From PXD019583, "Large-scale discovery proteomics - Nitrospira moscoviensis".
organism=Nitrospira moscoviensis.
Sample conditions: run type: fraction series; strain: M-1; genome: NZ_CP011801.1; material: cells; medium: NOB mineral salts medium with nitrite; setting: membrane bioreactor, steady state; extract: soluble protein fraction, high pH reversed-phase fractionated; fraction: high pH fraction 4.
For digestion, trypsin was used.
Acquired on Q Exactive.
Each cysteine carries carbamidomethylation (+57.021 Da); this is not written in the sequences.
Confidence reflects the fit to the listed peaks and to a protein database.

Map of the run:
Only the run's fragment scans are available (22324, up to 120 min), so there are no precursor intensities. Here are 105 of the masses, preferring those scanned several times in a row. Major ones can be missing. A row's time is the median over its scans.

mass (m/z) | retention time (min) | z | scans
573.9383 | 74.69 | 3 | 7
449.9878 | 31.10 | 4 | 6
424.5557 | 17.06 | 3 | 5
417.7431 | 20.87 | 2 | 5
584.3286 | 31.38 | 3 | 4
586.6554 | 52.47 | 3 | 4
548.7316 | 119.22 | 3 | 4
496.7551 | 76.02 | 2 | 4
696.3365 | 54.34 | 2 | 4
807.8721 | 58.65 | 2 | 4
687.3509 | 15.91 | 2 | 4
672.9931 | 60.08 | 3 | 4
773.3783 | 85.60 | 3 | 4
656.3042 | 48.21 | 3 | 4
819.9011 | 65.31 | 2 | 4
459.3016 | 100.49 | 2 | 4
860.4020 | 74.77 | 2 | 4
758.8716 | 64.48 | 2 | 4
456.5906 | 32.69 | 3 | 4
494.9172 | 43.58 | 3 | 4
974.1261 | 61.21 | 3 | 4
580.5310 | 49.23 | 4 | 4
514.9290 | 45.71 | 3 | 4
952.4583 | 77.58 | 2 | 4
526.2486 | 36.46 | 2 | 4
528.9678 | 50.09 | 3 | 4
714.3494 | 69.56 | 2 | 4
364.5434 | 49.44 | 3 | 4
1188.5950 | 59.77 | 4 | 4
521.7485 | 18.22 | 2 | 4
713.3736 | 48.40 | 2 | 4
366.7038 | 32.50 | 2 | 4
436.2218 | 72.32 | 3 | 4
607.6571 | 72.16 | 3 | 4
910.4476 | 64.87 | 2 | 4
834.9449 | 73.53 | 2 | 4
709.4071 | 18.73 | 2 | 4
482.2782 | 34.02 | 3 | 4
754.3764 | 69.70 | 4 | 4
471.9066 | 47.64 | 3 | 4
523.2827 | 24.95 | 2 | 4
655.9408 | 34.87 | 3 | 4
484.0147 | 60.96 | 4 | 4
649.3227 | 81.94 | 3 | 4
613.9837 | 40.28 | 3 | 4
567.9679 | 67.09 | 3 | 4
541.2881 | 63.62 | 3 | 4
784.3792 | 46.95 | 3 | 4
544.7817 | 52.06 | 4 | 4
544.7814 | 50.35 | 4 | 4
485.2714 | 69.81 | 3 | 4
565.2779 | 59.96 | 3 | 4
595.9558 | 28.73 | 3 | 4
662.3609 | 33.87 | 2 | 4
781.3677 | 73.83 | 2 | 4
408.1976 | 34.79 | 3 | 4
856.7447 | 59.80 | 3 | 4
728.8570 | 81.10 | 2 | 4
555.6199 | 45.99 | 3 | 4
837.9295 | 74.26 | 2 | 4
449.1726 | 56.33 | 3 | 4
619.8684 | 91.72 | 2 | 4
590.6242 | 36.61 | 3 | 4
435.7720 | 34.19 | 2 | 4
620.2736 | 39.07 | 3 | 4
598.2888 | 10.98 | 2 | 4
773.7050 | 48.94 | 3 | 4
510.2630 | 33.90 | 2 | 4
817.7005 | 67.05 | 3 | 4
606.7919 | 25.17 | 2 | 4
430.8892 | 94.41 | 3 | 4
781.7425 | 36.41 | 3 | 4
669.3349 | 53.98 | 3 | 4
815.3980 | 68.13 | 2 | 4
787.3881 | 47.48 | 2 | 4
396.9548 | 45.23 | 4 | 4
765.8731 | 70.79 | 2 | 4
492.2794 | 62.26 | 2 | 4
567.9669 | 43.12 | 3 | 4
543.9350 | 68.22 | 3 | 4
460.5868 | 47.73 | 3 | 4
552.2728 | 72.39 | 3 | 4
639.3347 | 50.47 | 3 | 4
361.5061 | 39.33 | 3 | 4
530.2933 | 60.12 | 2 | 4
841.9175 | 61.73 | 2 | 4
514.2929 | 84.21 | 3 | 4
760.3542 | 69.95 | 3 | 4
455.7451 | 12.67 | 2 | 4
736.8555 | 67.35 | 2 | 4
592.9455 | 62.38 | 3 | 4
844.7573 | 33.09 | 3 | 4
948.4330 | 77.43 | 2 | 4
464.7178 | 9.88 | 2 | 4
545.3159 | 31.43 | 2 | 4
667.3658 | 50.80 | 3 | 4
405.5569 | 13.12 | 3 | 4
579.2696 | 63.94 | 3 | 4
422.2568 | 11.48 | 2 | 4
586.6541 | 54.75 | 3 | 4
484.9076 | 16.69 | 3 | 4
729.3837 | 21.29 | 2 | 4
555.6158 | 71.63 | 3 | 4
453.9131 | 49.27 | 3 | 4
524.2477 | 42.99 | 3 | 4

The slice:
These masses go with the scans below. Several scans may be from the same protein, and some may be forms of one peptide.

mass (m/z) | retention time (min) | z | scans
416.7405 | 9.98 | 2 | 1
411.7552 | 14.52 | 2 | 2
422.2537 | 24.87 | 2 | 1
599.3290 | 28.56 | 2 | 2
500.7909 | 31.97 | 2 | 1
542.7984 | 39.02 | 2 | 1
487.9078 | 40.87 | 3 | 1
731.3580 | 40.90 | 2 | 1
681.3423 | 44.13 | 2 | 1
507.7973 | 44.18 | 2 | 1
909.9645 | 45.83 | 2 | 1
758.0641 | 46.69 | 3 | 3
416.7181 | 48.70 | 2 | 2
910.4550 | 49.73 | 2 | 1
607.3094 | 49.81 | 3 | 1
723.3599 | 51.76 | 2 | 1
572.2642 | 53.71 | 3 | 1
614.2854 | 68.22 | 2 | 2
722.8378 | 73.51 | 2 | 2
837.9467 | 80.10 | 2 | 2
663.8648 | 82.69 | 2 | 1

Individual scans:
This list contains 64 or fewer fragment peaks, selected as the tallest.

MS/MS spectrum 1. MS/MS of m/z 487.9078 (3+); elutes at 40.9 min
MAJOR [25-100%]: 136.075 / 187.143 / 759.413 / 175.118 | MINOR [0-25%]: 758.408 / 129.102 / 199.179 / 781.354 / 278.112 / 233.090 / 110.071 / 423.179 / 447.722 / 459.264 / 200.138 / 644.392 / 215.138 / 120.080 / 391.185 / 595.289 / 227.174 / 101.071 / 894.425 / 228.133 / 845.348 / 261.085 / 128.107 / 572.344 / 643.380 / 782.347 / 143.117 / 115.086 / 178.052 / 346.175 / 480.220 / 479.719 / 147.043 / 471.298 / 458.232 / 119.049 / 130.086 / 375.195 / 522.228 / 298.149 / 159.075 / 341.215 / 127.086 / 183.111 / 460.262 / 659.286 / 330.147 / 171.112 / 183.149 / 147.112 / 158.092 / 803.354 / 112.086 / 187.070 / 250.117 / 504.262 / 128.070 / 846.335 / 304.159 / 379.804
Peak assignments: {"175.12": "y1 +R", "304.16": "y2 +E", "375.20": "y3 +A", "522.23": "y4 +M(+15.99)", "659.29": "y5 +H", "330.15": "y5++", "845.35": "y7 +GE", "423.18": "y7++", "479.72": "y8++ +I", "278.11": "b2 +YN", "158.09": "y1-NH3", "458.23": "y4-CH4SO", "595.29": "y5-CH4SO", "298.15": "y5-CH4SO++", "781.35": "y7-CH4SO", "447.72": "y8-CH4SO++", "261.09": "b2-NH3", "250.12": "a2", "341.22": "internal NLL", "110.07": "imm(H)", "112.09": "imm(R-NH3)", "136.08": "imm(Y)", "480.22": "y8++ isotope"}
Putative peptide: YNLLIGEHM(+15.99)AER
ID confidence: 99%
Apparently also in the isolation window: TLDALNAVR (2+, m/z 486.77): b2 215.14, y4 459.26, y5 572.34, y6 643.38, y7 758.41

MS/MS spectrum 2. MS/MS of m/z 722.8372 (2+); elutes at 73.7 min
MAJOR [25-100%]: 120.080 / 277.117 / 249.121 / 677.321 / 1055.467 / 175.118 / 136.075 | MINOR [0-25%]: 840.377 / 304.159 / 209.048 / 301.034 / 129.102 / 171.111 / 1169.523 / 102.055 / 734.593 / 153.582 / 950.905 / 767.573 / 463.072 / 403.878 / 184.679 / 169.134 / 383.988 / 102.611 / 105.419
Peak assignments: {"175.12": "y1 +R", "304.16": "y2 +E", "677.32": "y5 +PFE", "840.38": "y6 +Y", "1055.47": "y9 +GSA", "277.12": "b2 +FE", "249.12": "a2", "171.11": "internal IG", "102.06": "imm(E)", "120.08": "imm(F)", "136.08": "imm(Y)"}
Putative peptide: FEIGSAYPFEER
ID confidence: 99%

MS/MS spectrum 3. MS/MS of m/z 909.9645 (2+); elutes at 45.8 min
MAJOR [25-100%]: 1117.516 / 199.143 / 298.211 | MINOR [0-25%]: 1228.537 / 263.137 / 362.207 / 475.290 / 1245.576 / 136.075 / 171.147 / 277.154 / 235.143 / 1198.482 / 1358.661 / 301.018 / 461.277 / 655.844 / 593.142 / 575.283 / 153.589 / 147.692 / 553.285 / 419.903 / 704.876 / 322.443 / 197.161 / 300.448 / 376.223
Peak assignments: {"575.28": "y5", "1117.52": "y11", "1245.58": "y12 +Q", "1358.66": "y13 +L", "199.14": "b2 +VV", "298.21": "b3 +V", "461.28": "b4 +Y", "1228.54": "y12-NH3", "171.15": "a2", "235.14": "internal VY-CO", "263.14": "internal VY", "277.15": "internal YL", "362.21": "internal VVY", "376.22": "internal VYL", "475.29": "internal VVYL", "136.08": "imm(Y)"}
Putative peptide: VVVYLQPTSGAEQTNGR
ID confidence: 90%

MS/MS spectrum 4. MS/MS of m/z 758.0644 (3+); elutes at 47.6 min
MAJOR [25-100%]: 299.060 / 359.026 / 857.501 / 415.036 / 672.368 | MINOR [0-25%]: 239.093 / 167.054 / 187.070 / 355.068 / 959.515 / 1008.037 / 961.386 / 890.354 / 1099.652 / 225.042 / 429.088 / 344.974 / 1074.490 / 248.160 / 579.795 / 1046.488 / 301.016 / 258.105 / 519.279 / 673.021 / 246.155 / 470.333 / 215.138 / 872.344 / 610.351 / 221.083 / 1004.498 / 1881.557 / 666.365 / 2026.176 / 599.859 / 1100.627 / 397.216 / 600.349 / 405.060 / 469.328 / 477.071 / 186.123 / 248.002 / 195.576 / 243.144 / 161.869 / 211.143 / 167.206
Peak assignments: none
Putative peptide: no confident match

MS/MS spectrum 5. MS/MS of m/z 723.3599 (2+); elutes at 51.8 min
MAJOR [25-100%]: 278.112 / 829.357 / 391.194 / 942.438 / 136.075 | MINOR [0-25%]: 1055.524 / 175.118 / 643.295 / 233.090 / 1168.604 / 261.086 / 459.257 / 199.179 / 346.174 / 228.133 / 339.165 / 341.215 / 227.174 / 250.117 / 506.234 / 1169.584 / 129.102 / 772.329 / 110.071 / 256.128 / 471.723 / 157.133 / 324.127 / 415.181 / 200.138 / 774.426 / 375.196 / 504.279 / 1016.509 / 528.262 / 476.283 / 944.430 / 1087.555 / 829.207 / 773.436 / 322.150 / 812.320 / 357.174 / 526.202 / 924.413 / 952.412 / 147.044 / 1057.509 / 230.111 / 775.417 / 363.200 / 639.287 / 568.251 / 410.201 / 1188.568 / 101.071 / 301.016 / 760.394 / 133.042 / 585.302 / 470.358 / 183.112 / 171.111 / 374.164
Against scan 1, this peptide measures about 16.00 Da lighter. Recurring here: that scan's b2, y1 and y3. Shifted by that mass, divided by the ion's charge: scan 1's y4 to 506.23, y5 to 643.30, y7 to 829.36, y7++ to 415.18, y8++ to 471.72.
Peak assignments: {"175.12": "y1 +R", "375.20": "y3 +AE", "506.23": "y4 +M", "643.30": "y5 +H", "772.33": "y6 +E", "829.36": "y7 +G", "415.18": "y7++", "942.44": "y8 +I", "471.72": "y8++", "1055.52": "y9 +L", "528.26": "y9++", "1168.60": "y10 +L", "278.11": "b2 +YN", "391.19": "b3 +L", "504.28": "b4 +L", "261.09": "b2-NH3", "374.16": "b3-NH3", "250.12": "a2", "363.20": "a3", "476.28": "a4", "171.11": "internal IG", "199.18": "internal LL-CO", "200.14": "internal NL-CO", "227.17": "internal LL", "228.13": "internal NL", "324.13": "internal GEH", "341.22": "internal NLL", "110.07": "imm(H)", "136.08": "imm(Y)"}
Putative peptide: YNLLIGEHMAER
ID confidence: 99%

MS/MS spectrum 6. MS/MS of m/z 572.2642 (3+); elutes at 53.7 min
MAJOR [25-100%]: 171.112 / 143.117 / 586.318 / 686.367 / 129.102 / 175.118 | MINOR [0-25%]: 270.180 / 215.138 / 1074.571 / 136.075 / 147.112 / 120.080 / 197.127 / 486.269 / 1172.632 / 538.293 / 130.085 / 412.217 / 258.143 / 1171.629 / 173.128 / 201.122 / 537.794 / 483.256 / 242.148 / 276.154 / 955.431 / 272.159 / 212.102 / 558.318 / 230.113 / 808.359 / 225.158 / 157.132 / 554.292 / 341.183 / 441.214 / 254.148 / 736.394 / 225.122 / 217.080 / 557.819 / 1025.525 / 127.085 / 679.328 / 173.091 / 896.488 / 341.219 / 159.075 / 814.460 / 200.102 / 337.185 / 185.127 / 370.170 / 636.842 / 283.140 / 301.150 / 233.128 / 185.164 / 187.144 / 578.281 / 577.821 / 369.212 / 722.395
Peak assignments: {"175.12": "y1 +R", "441.21": "y3 +HE", "578.28": "y4 +H", "679.33": "y5 +T", "808.36": "y6 +E", "955.43": "y7 +F", "225.12": "b2-H2O", "215.14": "a2", "272.16": "a3", "120.08": "imm(F)"}
Putative peptide: ELGMDTLFETHHER
ID confidence: 90%

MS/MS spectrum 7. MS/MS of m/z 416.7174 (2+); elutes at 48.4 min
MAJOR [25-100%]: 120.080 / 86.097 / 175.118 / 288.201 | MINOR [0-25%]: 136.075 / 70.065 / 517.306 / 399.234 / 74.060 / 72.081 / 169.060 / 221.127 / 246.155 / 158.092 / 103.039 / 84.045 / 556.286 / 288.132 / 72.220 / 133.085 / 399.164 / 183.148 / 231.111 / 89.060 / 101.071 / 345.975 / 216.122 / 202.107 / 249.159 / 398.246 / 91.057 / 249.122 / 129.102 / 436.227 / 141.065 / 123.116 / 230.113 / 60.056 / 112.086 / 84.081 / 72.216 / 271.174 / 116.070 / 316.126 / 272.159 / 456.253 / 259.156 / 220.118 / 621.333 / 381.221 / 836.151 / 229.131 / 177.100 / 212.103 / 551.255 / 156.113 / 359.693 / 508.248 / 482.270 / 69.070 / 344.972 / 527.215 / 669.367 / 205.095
Peak assignments: {"175.12": "y1 +R", "288.20": "y2 +L", "517.31": "y4 +TQ", "259.16": "y4++", "169.06": "b2 +(-17.03)-QG", "316.13": "b3 +F", "158.09": "y1-NH3", "271.17": "y2-NH3", "398.25": "y3-H2O", "399.23": "y3-NH3", "399.16": "b4-H2O", "84.05": "a1", "141.07": "a2", "288.13": "a3", "177.10": "internal GF-CO", "205.10": "internal GF", "212.10": "internal TQ-H2O", "221.13": "internal FT-CO", "230.11": "internal TQ", "231.11": "internal FT-H2O", "249.12": "internal FT", "74.06": "imm(T)", "86.10": "imm(L/I)", "101.07": "imm(Q)", "112.09": "imm(R-NH3)", "120.08": "imm(F)"}
Putative peptide: (-17.03)-QGFTQLR
ID confidence: 90%

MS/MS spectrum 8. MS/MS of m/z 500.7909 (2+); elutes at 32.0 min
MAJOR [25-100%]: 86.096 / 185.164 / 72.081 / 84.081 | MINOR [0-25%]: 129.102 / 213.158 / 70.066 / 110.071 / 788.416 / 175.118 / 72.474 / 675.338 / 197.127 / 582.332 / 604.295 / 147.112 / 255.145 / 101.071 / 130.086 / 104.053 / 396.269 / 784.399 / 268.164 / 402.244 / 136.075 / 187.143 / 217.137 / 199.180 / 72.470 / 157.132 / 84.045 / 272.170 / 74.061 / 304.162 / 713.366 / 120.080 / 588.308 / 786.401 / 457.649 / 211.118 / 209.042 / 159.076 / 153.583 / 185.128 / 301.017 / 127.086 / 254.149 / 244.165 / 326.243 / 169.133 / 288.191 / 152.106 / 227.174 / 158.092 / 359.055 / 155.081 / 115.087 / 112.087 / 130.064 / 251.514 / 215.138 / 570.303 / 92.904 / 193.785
Peak assignments: {"175.12": "y1 +R", "402.24": "y3 +VQ", "604.30": "y5 +SD", "675.34": "y6 +A", "788.42": "y7 +L", "213.16": "b2 +VL", "326.24": "b3 +L", "158.09": "y1-NH3", "185.16": "a2", "157.13": "internal LA-CO", "159.08": "internal AS", "185.13": "internal LA", "199.18": "internal LL-CO", "227.17": "internal LL", "72.08": "imm(V)", "84.05": "imm(Q-NH3)", "86.10": "imm(L/I)", "101.07": "imm(Q)", "112.09": "imm(R-NH3)"}
Putative peptide: VLLASDVQR
ID confidence: 99%

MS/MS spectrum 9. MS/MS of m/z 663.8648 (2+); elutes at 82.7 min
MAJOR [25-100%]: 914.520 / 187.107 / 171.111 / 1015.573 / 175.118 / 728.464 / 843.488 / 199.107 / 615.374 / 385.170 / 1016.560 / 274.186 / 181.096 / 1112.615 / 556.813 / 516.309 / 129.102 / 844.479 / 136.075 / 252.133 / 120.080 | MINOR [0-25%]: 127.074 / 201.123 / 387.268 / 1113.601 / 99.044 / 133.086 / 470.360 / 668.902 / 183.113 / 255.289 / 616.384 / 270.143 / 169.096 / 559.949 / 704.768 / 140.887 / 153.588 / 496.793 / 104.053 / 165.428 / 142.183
Peak assignments: {"175.12": "y1 +R", "274.19": "y2 +V", "387.27": "y3 +L", "516.31": "y4 +E", "615.37": "y5 +V", "728.46": "y6 +L", "843.49": "y7 +D", "914.52": "y8 +A", "1015.57": "y9 +T", "1112.62": "y10 +P", "556.81": "y10++", "187.11": "a2", "171.11": "internal PT-CO", "181.10": "internal PT-H2O", "199.11": "internal PT", "252.13": "internal PTA-H2O", "270.14": "internal PTA", "385.17": "internal PTAD"}
Putative peptide: DVPTADLVELVR
ID confidence: 99%

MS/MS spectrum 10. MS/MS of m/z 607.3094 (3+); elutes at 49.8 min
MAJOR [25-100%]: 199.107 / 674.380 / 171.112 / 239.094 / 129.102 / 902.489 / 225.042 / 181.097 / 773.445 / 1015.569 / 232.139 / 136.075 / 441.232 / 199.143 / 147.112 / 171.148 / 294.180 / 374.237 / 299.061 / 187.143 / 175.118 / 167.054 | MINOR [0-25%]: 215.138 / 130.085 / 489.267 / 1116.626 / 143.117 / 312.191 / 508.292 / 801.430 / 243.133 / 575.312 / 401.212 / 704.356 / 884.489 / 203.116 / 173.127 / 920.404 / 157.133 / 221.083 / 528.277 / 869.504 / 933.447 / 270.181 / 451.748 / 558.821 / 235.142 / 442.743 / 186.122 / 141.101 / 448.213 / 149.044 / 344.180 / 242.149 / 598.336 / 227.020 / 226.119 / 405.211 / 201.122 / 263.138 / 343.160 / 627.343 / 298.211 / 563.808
Peak assignments: {"175.12": "y1 +R", "232.14": "y2 +G", "448.21": "y4 +TN(+0.98)", "920.40": "y9", "199.14": "b2 +VV", "298.21": "b3 +V", "171.15": "a2", "136.08": "imm(Y)"}
Putative peptide: VVVYLQPTSGAEQTN(+0.98)GR
ID confidence: 60%

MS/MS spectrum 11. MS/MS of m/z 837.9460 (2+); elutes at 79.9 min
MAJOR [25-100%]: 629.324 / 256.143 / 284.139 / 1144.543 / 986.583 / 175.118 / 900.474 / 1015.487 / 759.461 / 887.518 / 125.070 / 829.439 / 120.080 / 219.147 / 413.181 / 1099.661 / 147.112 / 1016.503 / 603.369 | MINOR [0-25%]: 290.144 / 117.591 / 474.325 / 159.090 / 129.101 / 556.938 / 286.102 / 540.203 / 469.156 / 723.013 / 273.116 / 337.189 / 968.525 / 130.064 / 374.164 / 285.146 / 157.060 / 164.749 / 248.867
Peak assignments: {"147.11": "y1 +K", "474.33": "y4 +LTL", "603.37": "y5 +E", "759.46": "y7 +GV", "887.52": "y8 +Q", "986.58": "y9 +V", "1099.66": "y10 +L", "129.10": "y1-H2O", "286.10": "b3-H2O", "829.44": "prec-NH3++", "273.12": "internal GSGA"}
Putative peptide: DSTGSGALVQGVELTLK
ID confidence: 90%

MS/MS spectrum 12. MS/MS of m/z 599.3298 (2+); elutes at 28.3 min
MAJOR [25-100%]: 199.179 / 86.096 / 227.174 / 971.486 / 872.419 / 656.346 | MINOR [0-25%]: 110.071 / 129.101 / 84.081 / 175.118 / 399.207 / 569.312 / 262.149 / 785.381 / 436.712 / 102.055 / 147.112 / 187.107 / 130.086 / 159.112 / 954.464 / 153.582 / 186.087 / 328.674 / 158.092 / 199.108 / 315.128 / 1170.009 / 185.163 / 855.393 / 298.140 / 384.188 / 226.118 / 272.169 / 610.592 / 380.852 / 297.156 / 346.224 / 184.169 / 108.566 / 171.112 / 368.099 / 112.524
Peak assignments: {"175.12": "y1 +R", "262.15": "y2 +S", "399.21": "y3 +H", "569.31": "y5 +GI", "656.35": "y6 +S", "328.67": "y6++", "785.38": "y7 +E", "872.42": "y8 +S", "436.71": "y8++", "971.49": "y9 +V", "227.17": "b2 +LI", "158.09": "y1-NH3", "384.19": "y7-H2O++", "855.39": "y8-NH3", "954.46": "y9-NH3", "199.18": "a2", "159.11": "internal VS-CO", "171.11": "internal GI", "187.11": "internal VS", "86.10": "imm(L/I)", "102.06": "imm(E)", "110.07": "imm(H)"}
Putative peptide: LIVSESGIHSR
ID confidence: 99%

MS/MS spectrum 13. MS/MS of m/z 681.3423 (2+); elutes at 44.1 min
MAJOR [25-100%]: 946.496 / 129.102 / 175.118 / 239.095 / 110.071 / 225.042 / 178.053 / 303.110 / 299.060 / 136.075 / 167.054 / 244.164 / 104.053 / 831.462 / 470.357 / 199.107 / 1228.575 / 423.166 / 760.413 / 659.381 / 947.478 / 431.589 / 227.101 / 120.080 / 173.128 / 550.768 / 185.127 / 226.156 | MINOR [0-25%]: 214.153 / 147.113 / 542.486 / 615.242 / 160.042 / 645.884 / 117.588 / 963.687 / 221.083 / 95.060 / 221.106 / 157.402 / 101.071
Peak assignments: {"175.12": "y1 +R", "659.38": "y6", "831.46": "y8 +AT", "946.50": "y9 +D", "303.11": "b3 +MNG", "101.07": "imm(Q)", "104.05": "imm(M)"}
Putative peptide: MNGIDATTQIAAR
ID confidence: 90%

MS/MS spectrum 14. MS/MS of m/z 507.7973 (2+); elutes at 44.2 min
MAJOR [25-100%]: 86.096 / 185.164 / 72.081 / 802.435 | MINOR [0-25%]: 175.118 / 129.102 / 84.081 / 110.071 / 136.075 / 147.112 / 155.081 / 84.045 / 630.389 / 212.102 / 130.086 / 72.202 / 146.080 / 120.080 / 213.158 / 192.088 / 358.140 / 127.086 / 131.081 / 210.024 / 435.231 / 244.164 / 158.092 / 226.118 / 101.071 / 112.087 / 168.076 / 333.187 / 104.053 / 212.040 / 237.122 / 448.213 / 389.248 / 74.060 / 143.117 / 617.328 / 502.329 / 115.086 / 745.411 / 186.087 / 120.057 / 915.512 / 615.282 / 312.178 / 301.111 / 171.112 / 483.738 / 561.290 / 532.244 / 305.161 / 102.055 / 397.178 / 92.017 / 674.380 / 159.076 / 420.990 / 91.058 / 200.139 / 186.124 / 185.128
Peak assignments: {"175.12": "y1 +R", "389.25": "y3 +TL", "502.33": "y4 +I", "630.39": "y5 +Q", "745.41": "y6 +D", "802.44": "y7 +G", "915.51": "y8 +I", "213.16": "b2 +VI", "158.09": "y1-NH3", "185.16": "a2", "143.12": "internal IG-CO", "171.11": "internal IG", "301.11": "internal GDQ", "72.08": "imm(V)", "74.06": "imm(T)", "84.05": "imm(Q-NH3)", "86.10": "imm(L/I)", "101.07": "imm(Q)", "112.09": "imm(R-NH3)"}
Putative peptide: VIGDQITLR
ID confidence: 99%

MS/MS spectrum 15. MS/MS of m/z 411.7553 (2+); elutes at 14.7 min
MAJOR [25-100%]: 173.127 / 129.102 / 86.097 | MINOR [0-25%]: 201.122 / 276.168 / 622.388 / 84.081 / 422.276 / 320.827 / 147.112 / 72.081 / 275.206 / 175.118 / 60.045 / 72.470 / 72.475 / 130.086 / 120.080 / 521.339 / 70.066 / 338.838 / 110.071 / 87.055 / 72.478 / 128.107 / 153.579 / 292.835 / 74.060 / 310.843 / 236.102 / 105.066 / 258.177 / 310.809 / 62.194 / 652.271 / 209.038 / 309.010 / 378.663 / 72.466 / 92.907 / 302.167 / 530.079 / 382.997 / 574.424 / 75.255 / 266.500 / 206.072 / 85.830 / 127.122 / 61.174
Peak assignments: {"147.11": "y1 +K", "275.21": "y2 +K", "422.28": "y3 +F", "521.34": "y4 +V", "622.39": "y5 +T", "201.12": "b2 +SI", "302.17": "b3 +T", "129.10": "y1-H2O", "130.09": "y1-NH3", "258.18": "y2-NH3", "60.05": "a1", "173.13": "a2", "276.17": "internal FK", "72.08": "imm(V)", "74.06": "imm(T)", "84.08": "imm(K-NH3)", "86.10": "imm(L/I)", "120.08": "imm(F)"}
Putative peptide: SITVFKK
ID confidence: 99%

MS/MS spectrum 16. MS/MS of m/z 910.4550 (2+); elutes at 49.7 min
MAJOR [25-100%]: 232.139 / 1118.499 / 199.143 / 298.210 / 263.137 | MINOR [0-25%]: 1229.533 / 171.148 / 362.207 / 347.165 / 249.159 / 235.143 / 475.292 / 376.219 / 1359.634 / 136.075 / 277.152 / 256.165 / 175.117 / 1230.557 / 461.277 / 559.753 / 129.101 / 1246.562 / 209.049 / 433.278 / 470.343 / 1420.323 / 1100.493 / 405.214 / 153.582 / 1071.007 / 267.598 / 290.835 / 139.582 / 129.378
Against scan 3, this peptide measures about 0.98 Da heavier. Shared peaks include that scan's b2, b3 and b4. Moved by the same mass: that scan's y11 to 1118.50, y12 to 1246.56, y13 to 1359.63.
Peak assignments: {"175.12": "y1 +R", "232.14": "y2 +G", "347.17": "y3 +N(+0.98)", "1118.50": "y11", "559.75": "y11++", "1246.56": "y12 +Q", "1359.63": "y13 +L", "199.14": "b2 +VV", "298.21": "b3 +V", "461.28": "b4 +Y", "1100.49": "y11-H2O", "1229.53": "y12-NH3", "171.15": "a2", "433.28": "a4", "235.14": "internal VY-CO", "249.16": "internal YL-CO", "263.14": "internal VY", "277.15": "internal YL", "362.21": "internal VVY", "376.22": "internal VYL", "405.21": "internal YLQ", "136.08": "imm(Y)"}
Putative peptide: VVVYLQPTSGAEQTN(+0.98)GR
ID confidence: 99%

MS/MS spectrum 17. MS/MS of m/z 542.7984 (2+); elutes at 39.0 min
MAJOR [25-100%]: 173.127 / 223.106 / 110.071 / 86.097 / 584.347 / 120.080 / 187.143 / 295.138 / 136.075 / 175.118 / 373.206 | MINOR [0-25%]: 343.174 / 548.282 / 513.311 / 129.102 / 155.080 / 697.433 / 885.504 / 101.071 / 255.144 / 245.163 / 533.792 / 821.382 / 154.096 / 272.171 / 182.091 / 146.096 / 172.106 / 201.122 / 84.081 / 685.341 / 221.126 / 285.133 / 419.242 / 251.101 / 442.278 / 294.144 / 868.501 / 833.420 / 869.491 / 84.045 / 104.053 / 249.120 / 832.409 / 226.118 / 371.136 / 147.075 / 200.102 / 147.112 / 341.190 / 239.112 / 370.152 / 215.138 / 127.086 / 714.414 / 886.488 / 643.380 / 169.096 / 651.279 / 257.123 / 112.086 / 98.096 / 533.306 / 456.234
Peak assignments: {"175.12": "y1 +R", "272.17": "y2 +P", "442.28": "y4 +AV", "513.31": "y5 +A", "584.35": "y6 +A", "697.43": "y7 +I", "885.50": "y9 +GM", "200.10": "b2 +QA", "257.12": "b3 +G", "255.14": "y2-NH3", "182.09": "b2-H2O", "239.11": "b3-H2O", "370.15": "b4-H2O", "371.14": "b4-NH3", "101.07": "a1", "172.11": "a2", "533.79": "prec-H2O++", "84.05": "imm(Q-NH3)", "86.10": "imm(L/I)", "104.05": "imm(M)", "112.09": "imm(R-NH3)"}
Putative peptide: QAGMIAAAVPR
ID confidence: 99%
Apparently also in the isolation window: SYFHEIMR (2+, m/z 541.76): b2 251.10, y3 419.24, y4 548.28, y5 685.34, y6 832.41

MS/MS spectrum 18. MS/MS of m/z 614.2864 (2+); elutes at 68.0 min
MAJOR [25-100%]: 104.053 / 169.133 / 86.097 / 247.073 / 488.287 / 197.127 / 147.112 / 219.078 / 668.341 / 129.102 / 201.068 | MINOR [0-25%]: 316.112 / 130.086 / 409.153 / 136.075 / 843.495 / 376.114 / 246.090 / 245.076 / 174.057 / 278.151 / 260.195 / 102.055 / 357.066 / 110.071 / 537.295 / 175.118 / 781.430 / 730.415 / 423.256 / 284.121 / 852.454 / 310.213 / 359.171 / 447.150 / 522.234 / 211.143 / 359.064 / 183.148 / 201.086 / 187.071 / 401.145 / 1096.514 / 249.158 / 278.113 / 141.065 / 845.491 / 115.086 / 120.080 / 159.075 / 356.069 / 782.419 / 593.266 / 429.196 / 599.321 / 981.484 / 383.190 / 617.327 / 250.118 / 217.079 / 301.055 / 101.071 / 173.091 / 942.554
Peak assignments: {"147.11": "y1 +K", "260.20": "y2 +I", "423.26": "y3 +Y", "537.30": "y4 +N", "668.34": "y5 +M", "781.43": "y6 +I", "852.45": "y7 +A", "981.48": "y8 +E", "1096.51": "y9 +D", "247.07": "b2 +MD", "376.11": "b3 +E", "447.15": "b4 +A", "129.10": "y1-H2O", "130.09": "y1-NH3", "219.08": "a2", "173.09": "internal EA-CO", "201.09": "internal EA", "217.08": "internal DE-CO", "245.08": "internal DE", "246.09": "internal MN", "250.12": "internal NY-CO", "278.11": "internal NY", "316.11": "internal DEA", "359.17": "internal IMN", "409.15": "internal MNY", "429.20": "internal DEAI", "522.23": "internal IMNY", "86.10": "imm(L/I)", "102.06": "imm(E)", "104.05": "imm(M)", "136.08": "imm(Y)"}
Putative peptide: MDEAIMNYIK
ID confidence: 99%
Apparently also in the isolation window: ADPVLLEPIMK (2+, m/z 613.34): b2 187.07, y2 278.15, b3 284.12, b4 383.19, y4 488.29, y5 617.33, y6 730.42, y7 843.50

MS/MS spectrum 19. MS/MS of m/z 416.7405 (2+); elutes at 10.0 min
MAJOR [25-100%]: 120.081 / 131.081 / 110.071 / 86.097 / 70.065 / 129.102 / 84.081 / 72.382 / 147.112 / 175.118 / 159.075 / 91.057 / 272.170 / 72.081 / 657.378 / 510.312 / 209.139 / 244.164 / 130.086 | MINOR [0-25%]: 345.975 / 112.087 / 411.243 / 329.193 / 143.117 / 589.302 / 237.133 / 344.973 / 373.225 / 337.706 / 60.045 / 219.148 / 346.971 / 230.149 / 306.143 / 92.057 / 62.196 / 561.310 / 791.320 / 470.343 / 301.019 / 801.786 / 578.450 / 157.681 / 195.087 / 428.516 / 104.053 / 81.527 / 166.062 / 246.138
Peak assignments: {"175.12": "y1 +R", "272.17": "y2 +P", "337.71": "y5++ +FVR", "373.23": "y6++ +A", "159.08": "b2 +SA", "306.14": "b3 +F", "561.31": "b5 +VR", "411.24": "y3-NH3", "510.31": "y4-NH3", "657.38": "y5-NH3", "329.19": "y5-NH3++", "60.05": "a1", "131.08": "a2", "70.07": "imm(P)", "72.08": "imm(V)", "112.09": "imm(R-NH3)", "120.08": "imm(F)"}
Putative peptide: SAFVRPR
ID confidence: 98%

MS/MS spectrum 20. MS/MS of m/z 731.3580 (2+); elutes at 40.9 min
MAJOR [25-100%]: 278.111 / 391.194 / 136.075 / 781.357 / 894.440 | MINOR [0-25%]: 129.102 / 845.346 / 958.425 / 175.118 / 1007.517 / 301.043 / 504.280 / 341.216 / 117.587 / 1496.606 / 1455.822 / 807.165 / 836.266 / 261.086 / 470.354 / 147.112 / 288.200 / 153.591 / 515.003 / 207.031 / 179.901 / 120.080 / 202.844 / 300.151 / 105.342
The same neutral mass as scan 1, in a different charge state and at about the same time. The peaks in common include that scan's b2, y1 and y7.
Peak assignments: {"175.12": "y1 +R", "845.35": "y7", "958.43": "y8 +I", "278.11": "b2 +YN", "391.19": "b3 +L", "504.28": "b4 +L", "781.36": "y7-CH4SO", "894.44": "y8-CH4SO", "1007.52": "y9-CH4SO", "261.09": "b2-NH3", "300.15": "internal IGE", "341.22": "internal NLL", "136.08": "imm(Y)"}
Putative peptide: YNLLIGEHM(+15.99)AER
ID confidence: 90%

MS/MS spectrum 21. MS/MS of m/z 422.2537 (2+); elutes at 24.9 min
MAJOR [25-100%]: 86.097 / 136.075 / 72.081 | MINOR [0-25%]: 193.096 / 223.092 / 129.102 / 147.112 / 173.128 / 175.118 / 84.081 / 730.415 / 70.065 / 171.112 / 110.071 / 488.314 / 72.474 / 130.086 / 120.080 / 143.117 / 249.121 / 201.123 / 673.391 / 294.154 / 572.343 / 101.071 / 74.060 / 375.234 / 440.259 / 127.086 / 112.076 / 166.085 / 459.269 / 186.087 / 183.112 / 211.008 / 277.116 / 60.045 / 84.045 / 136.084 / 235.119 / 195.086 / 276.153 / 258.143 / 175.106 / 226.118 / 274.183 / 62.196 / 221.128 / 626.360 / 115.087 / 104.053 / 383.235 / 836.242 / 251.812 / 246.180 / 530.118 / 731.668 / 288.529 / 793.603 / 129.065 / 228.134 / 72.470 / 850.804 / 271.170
Peak assignments: {"175.12": "y1 +R", "274.18": "y2 +V", "375.23": "y3 +T", "488.31": "y4 +L", "673.39": "y6 +GQ", "730.42": "y7 +G", "171.11": "b2 +LG", "228.13": "b3 +G", "143.12": "a2", "72.08": "imm(V)", "74.06": "imm(T)", "84.05": "imm(Q-NH3)", "86.10": "imm(L/I)", "101.07": "imm(Q)"}
Putative peptide: LGGQLTVR
ID confidence: 99%

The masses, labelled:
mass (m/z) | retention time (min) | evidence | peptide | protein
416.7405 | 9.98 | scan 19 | SAFVRPR | mreB
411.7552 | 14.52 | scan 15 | SITVFKK | rplU
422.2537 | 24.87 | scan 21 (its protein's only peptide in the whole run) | LGGQLTVR | histidine kinase (A0A0K2G7L0) (rests on one peptide)
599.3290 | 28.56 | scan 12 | LIVSESGIHSR | trpC
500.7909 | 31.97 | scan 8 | VLLASDVQR | Putative Amidase enhancer protein LytB (A0A0K2G8W1)
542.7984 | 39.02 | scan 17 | QAGMIAAAVPR | YkgJ family cysteine cluster protein (A0A0K2GIM8)
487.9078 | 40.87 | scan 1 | YNLLIGEHM(+15.99)AER | mreB
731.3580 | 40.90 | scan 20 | YNLLIGEHM(+15.99)AER | mreB
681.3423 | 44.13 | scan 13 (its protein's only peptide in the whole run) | MNGIDATTQIAAR | Nitrogen regulation protein B (A0A0K2GFC7) (rests on one peptide)
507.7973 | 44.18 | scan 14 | VIGDQITLR | Putative Amidase enhancer protein LytB (A0A0K2G8W1)
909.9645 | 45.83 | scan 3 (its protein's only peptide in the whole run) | VVVYLQPTSGAEQTNGR | Metanogen output domain-containing protein (A0A0K2GDR8) (rests on one peptide)
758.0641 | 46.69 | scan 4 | unlabelled | -
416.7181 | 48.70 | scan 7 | (-17.03)-QGFTQLR | rplU
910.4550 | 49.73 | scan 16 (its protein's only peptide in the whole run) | VVVYLQPTSGAEQTN(+0.98)GR | Metanogen output domain-containing protein (A0A0K2GDR8) (rests on one peptide)
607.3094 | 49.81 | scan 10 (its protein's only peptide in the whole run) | VVVYLQPTSGAEQTN(+0.98)GR (uncertain) | Metanogen output domain-containing protein (A0A0K2GDR8), if the peptide is right (rests on one peptide)
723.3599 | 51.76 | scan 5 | YNLLIGEHMAER | mreB
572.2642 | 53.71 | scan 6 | ELGMDTLFETHHER | trpC
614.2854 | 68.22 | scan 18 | MDEAIMNYIK | mreB
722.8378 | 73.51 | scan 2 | FEIGSAYPFEER | mreB
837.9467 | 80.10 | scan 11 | DSTGSGALVQGVELTLK | grpE
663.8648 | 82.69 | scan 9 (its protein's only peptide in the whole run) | DVPTADLVELVR | thiE (rests on one peptide)

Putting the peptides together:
- Scans 1, 2, 5, 18, 19 and 20: 4 peptides of Cell shape-determining protein MreB (mreB, A0A0K2G8L5). These scans cover residues 100-106, 191-200, 203-214 and 217-228 of its 349 residues.
- Scans 6 and 12: 2 peptides of Indole-3-glycerol phosphate synthase (trpC, A0A0K2GCM6). These scans cover residues 164-177 and 221-231 of its 277 residues.
- Scans 7 and 15: 2 peptides of Large ribosomal subunit protein bL21 (rplU, A0A0K2G982). These scans cover residues 71-77 and 91-97 of its 104 residues.
- Scans 8 and 14: 2 peptides of Putative Amidase enhancer protein LytB (NITMOv2_0864, A0A0K2G8W1). These scans cover residues 33-41 and 82-90 of its 406 residues.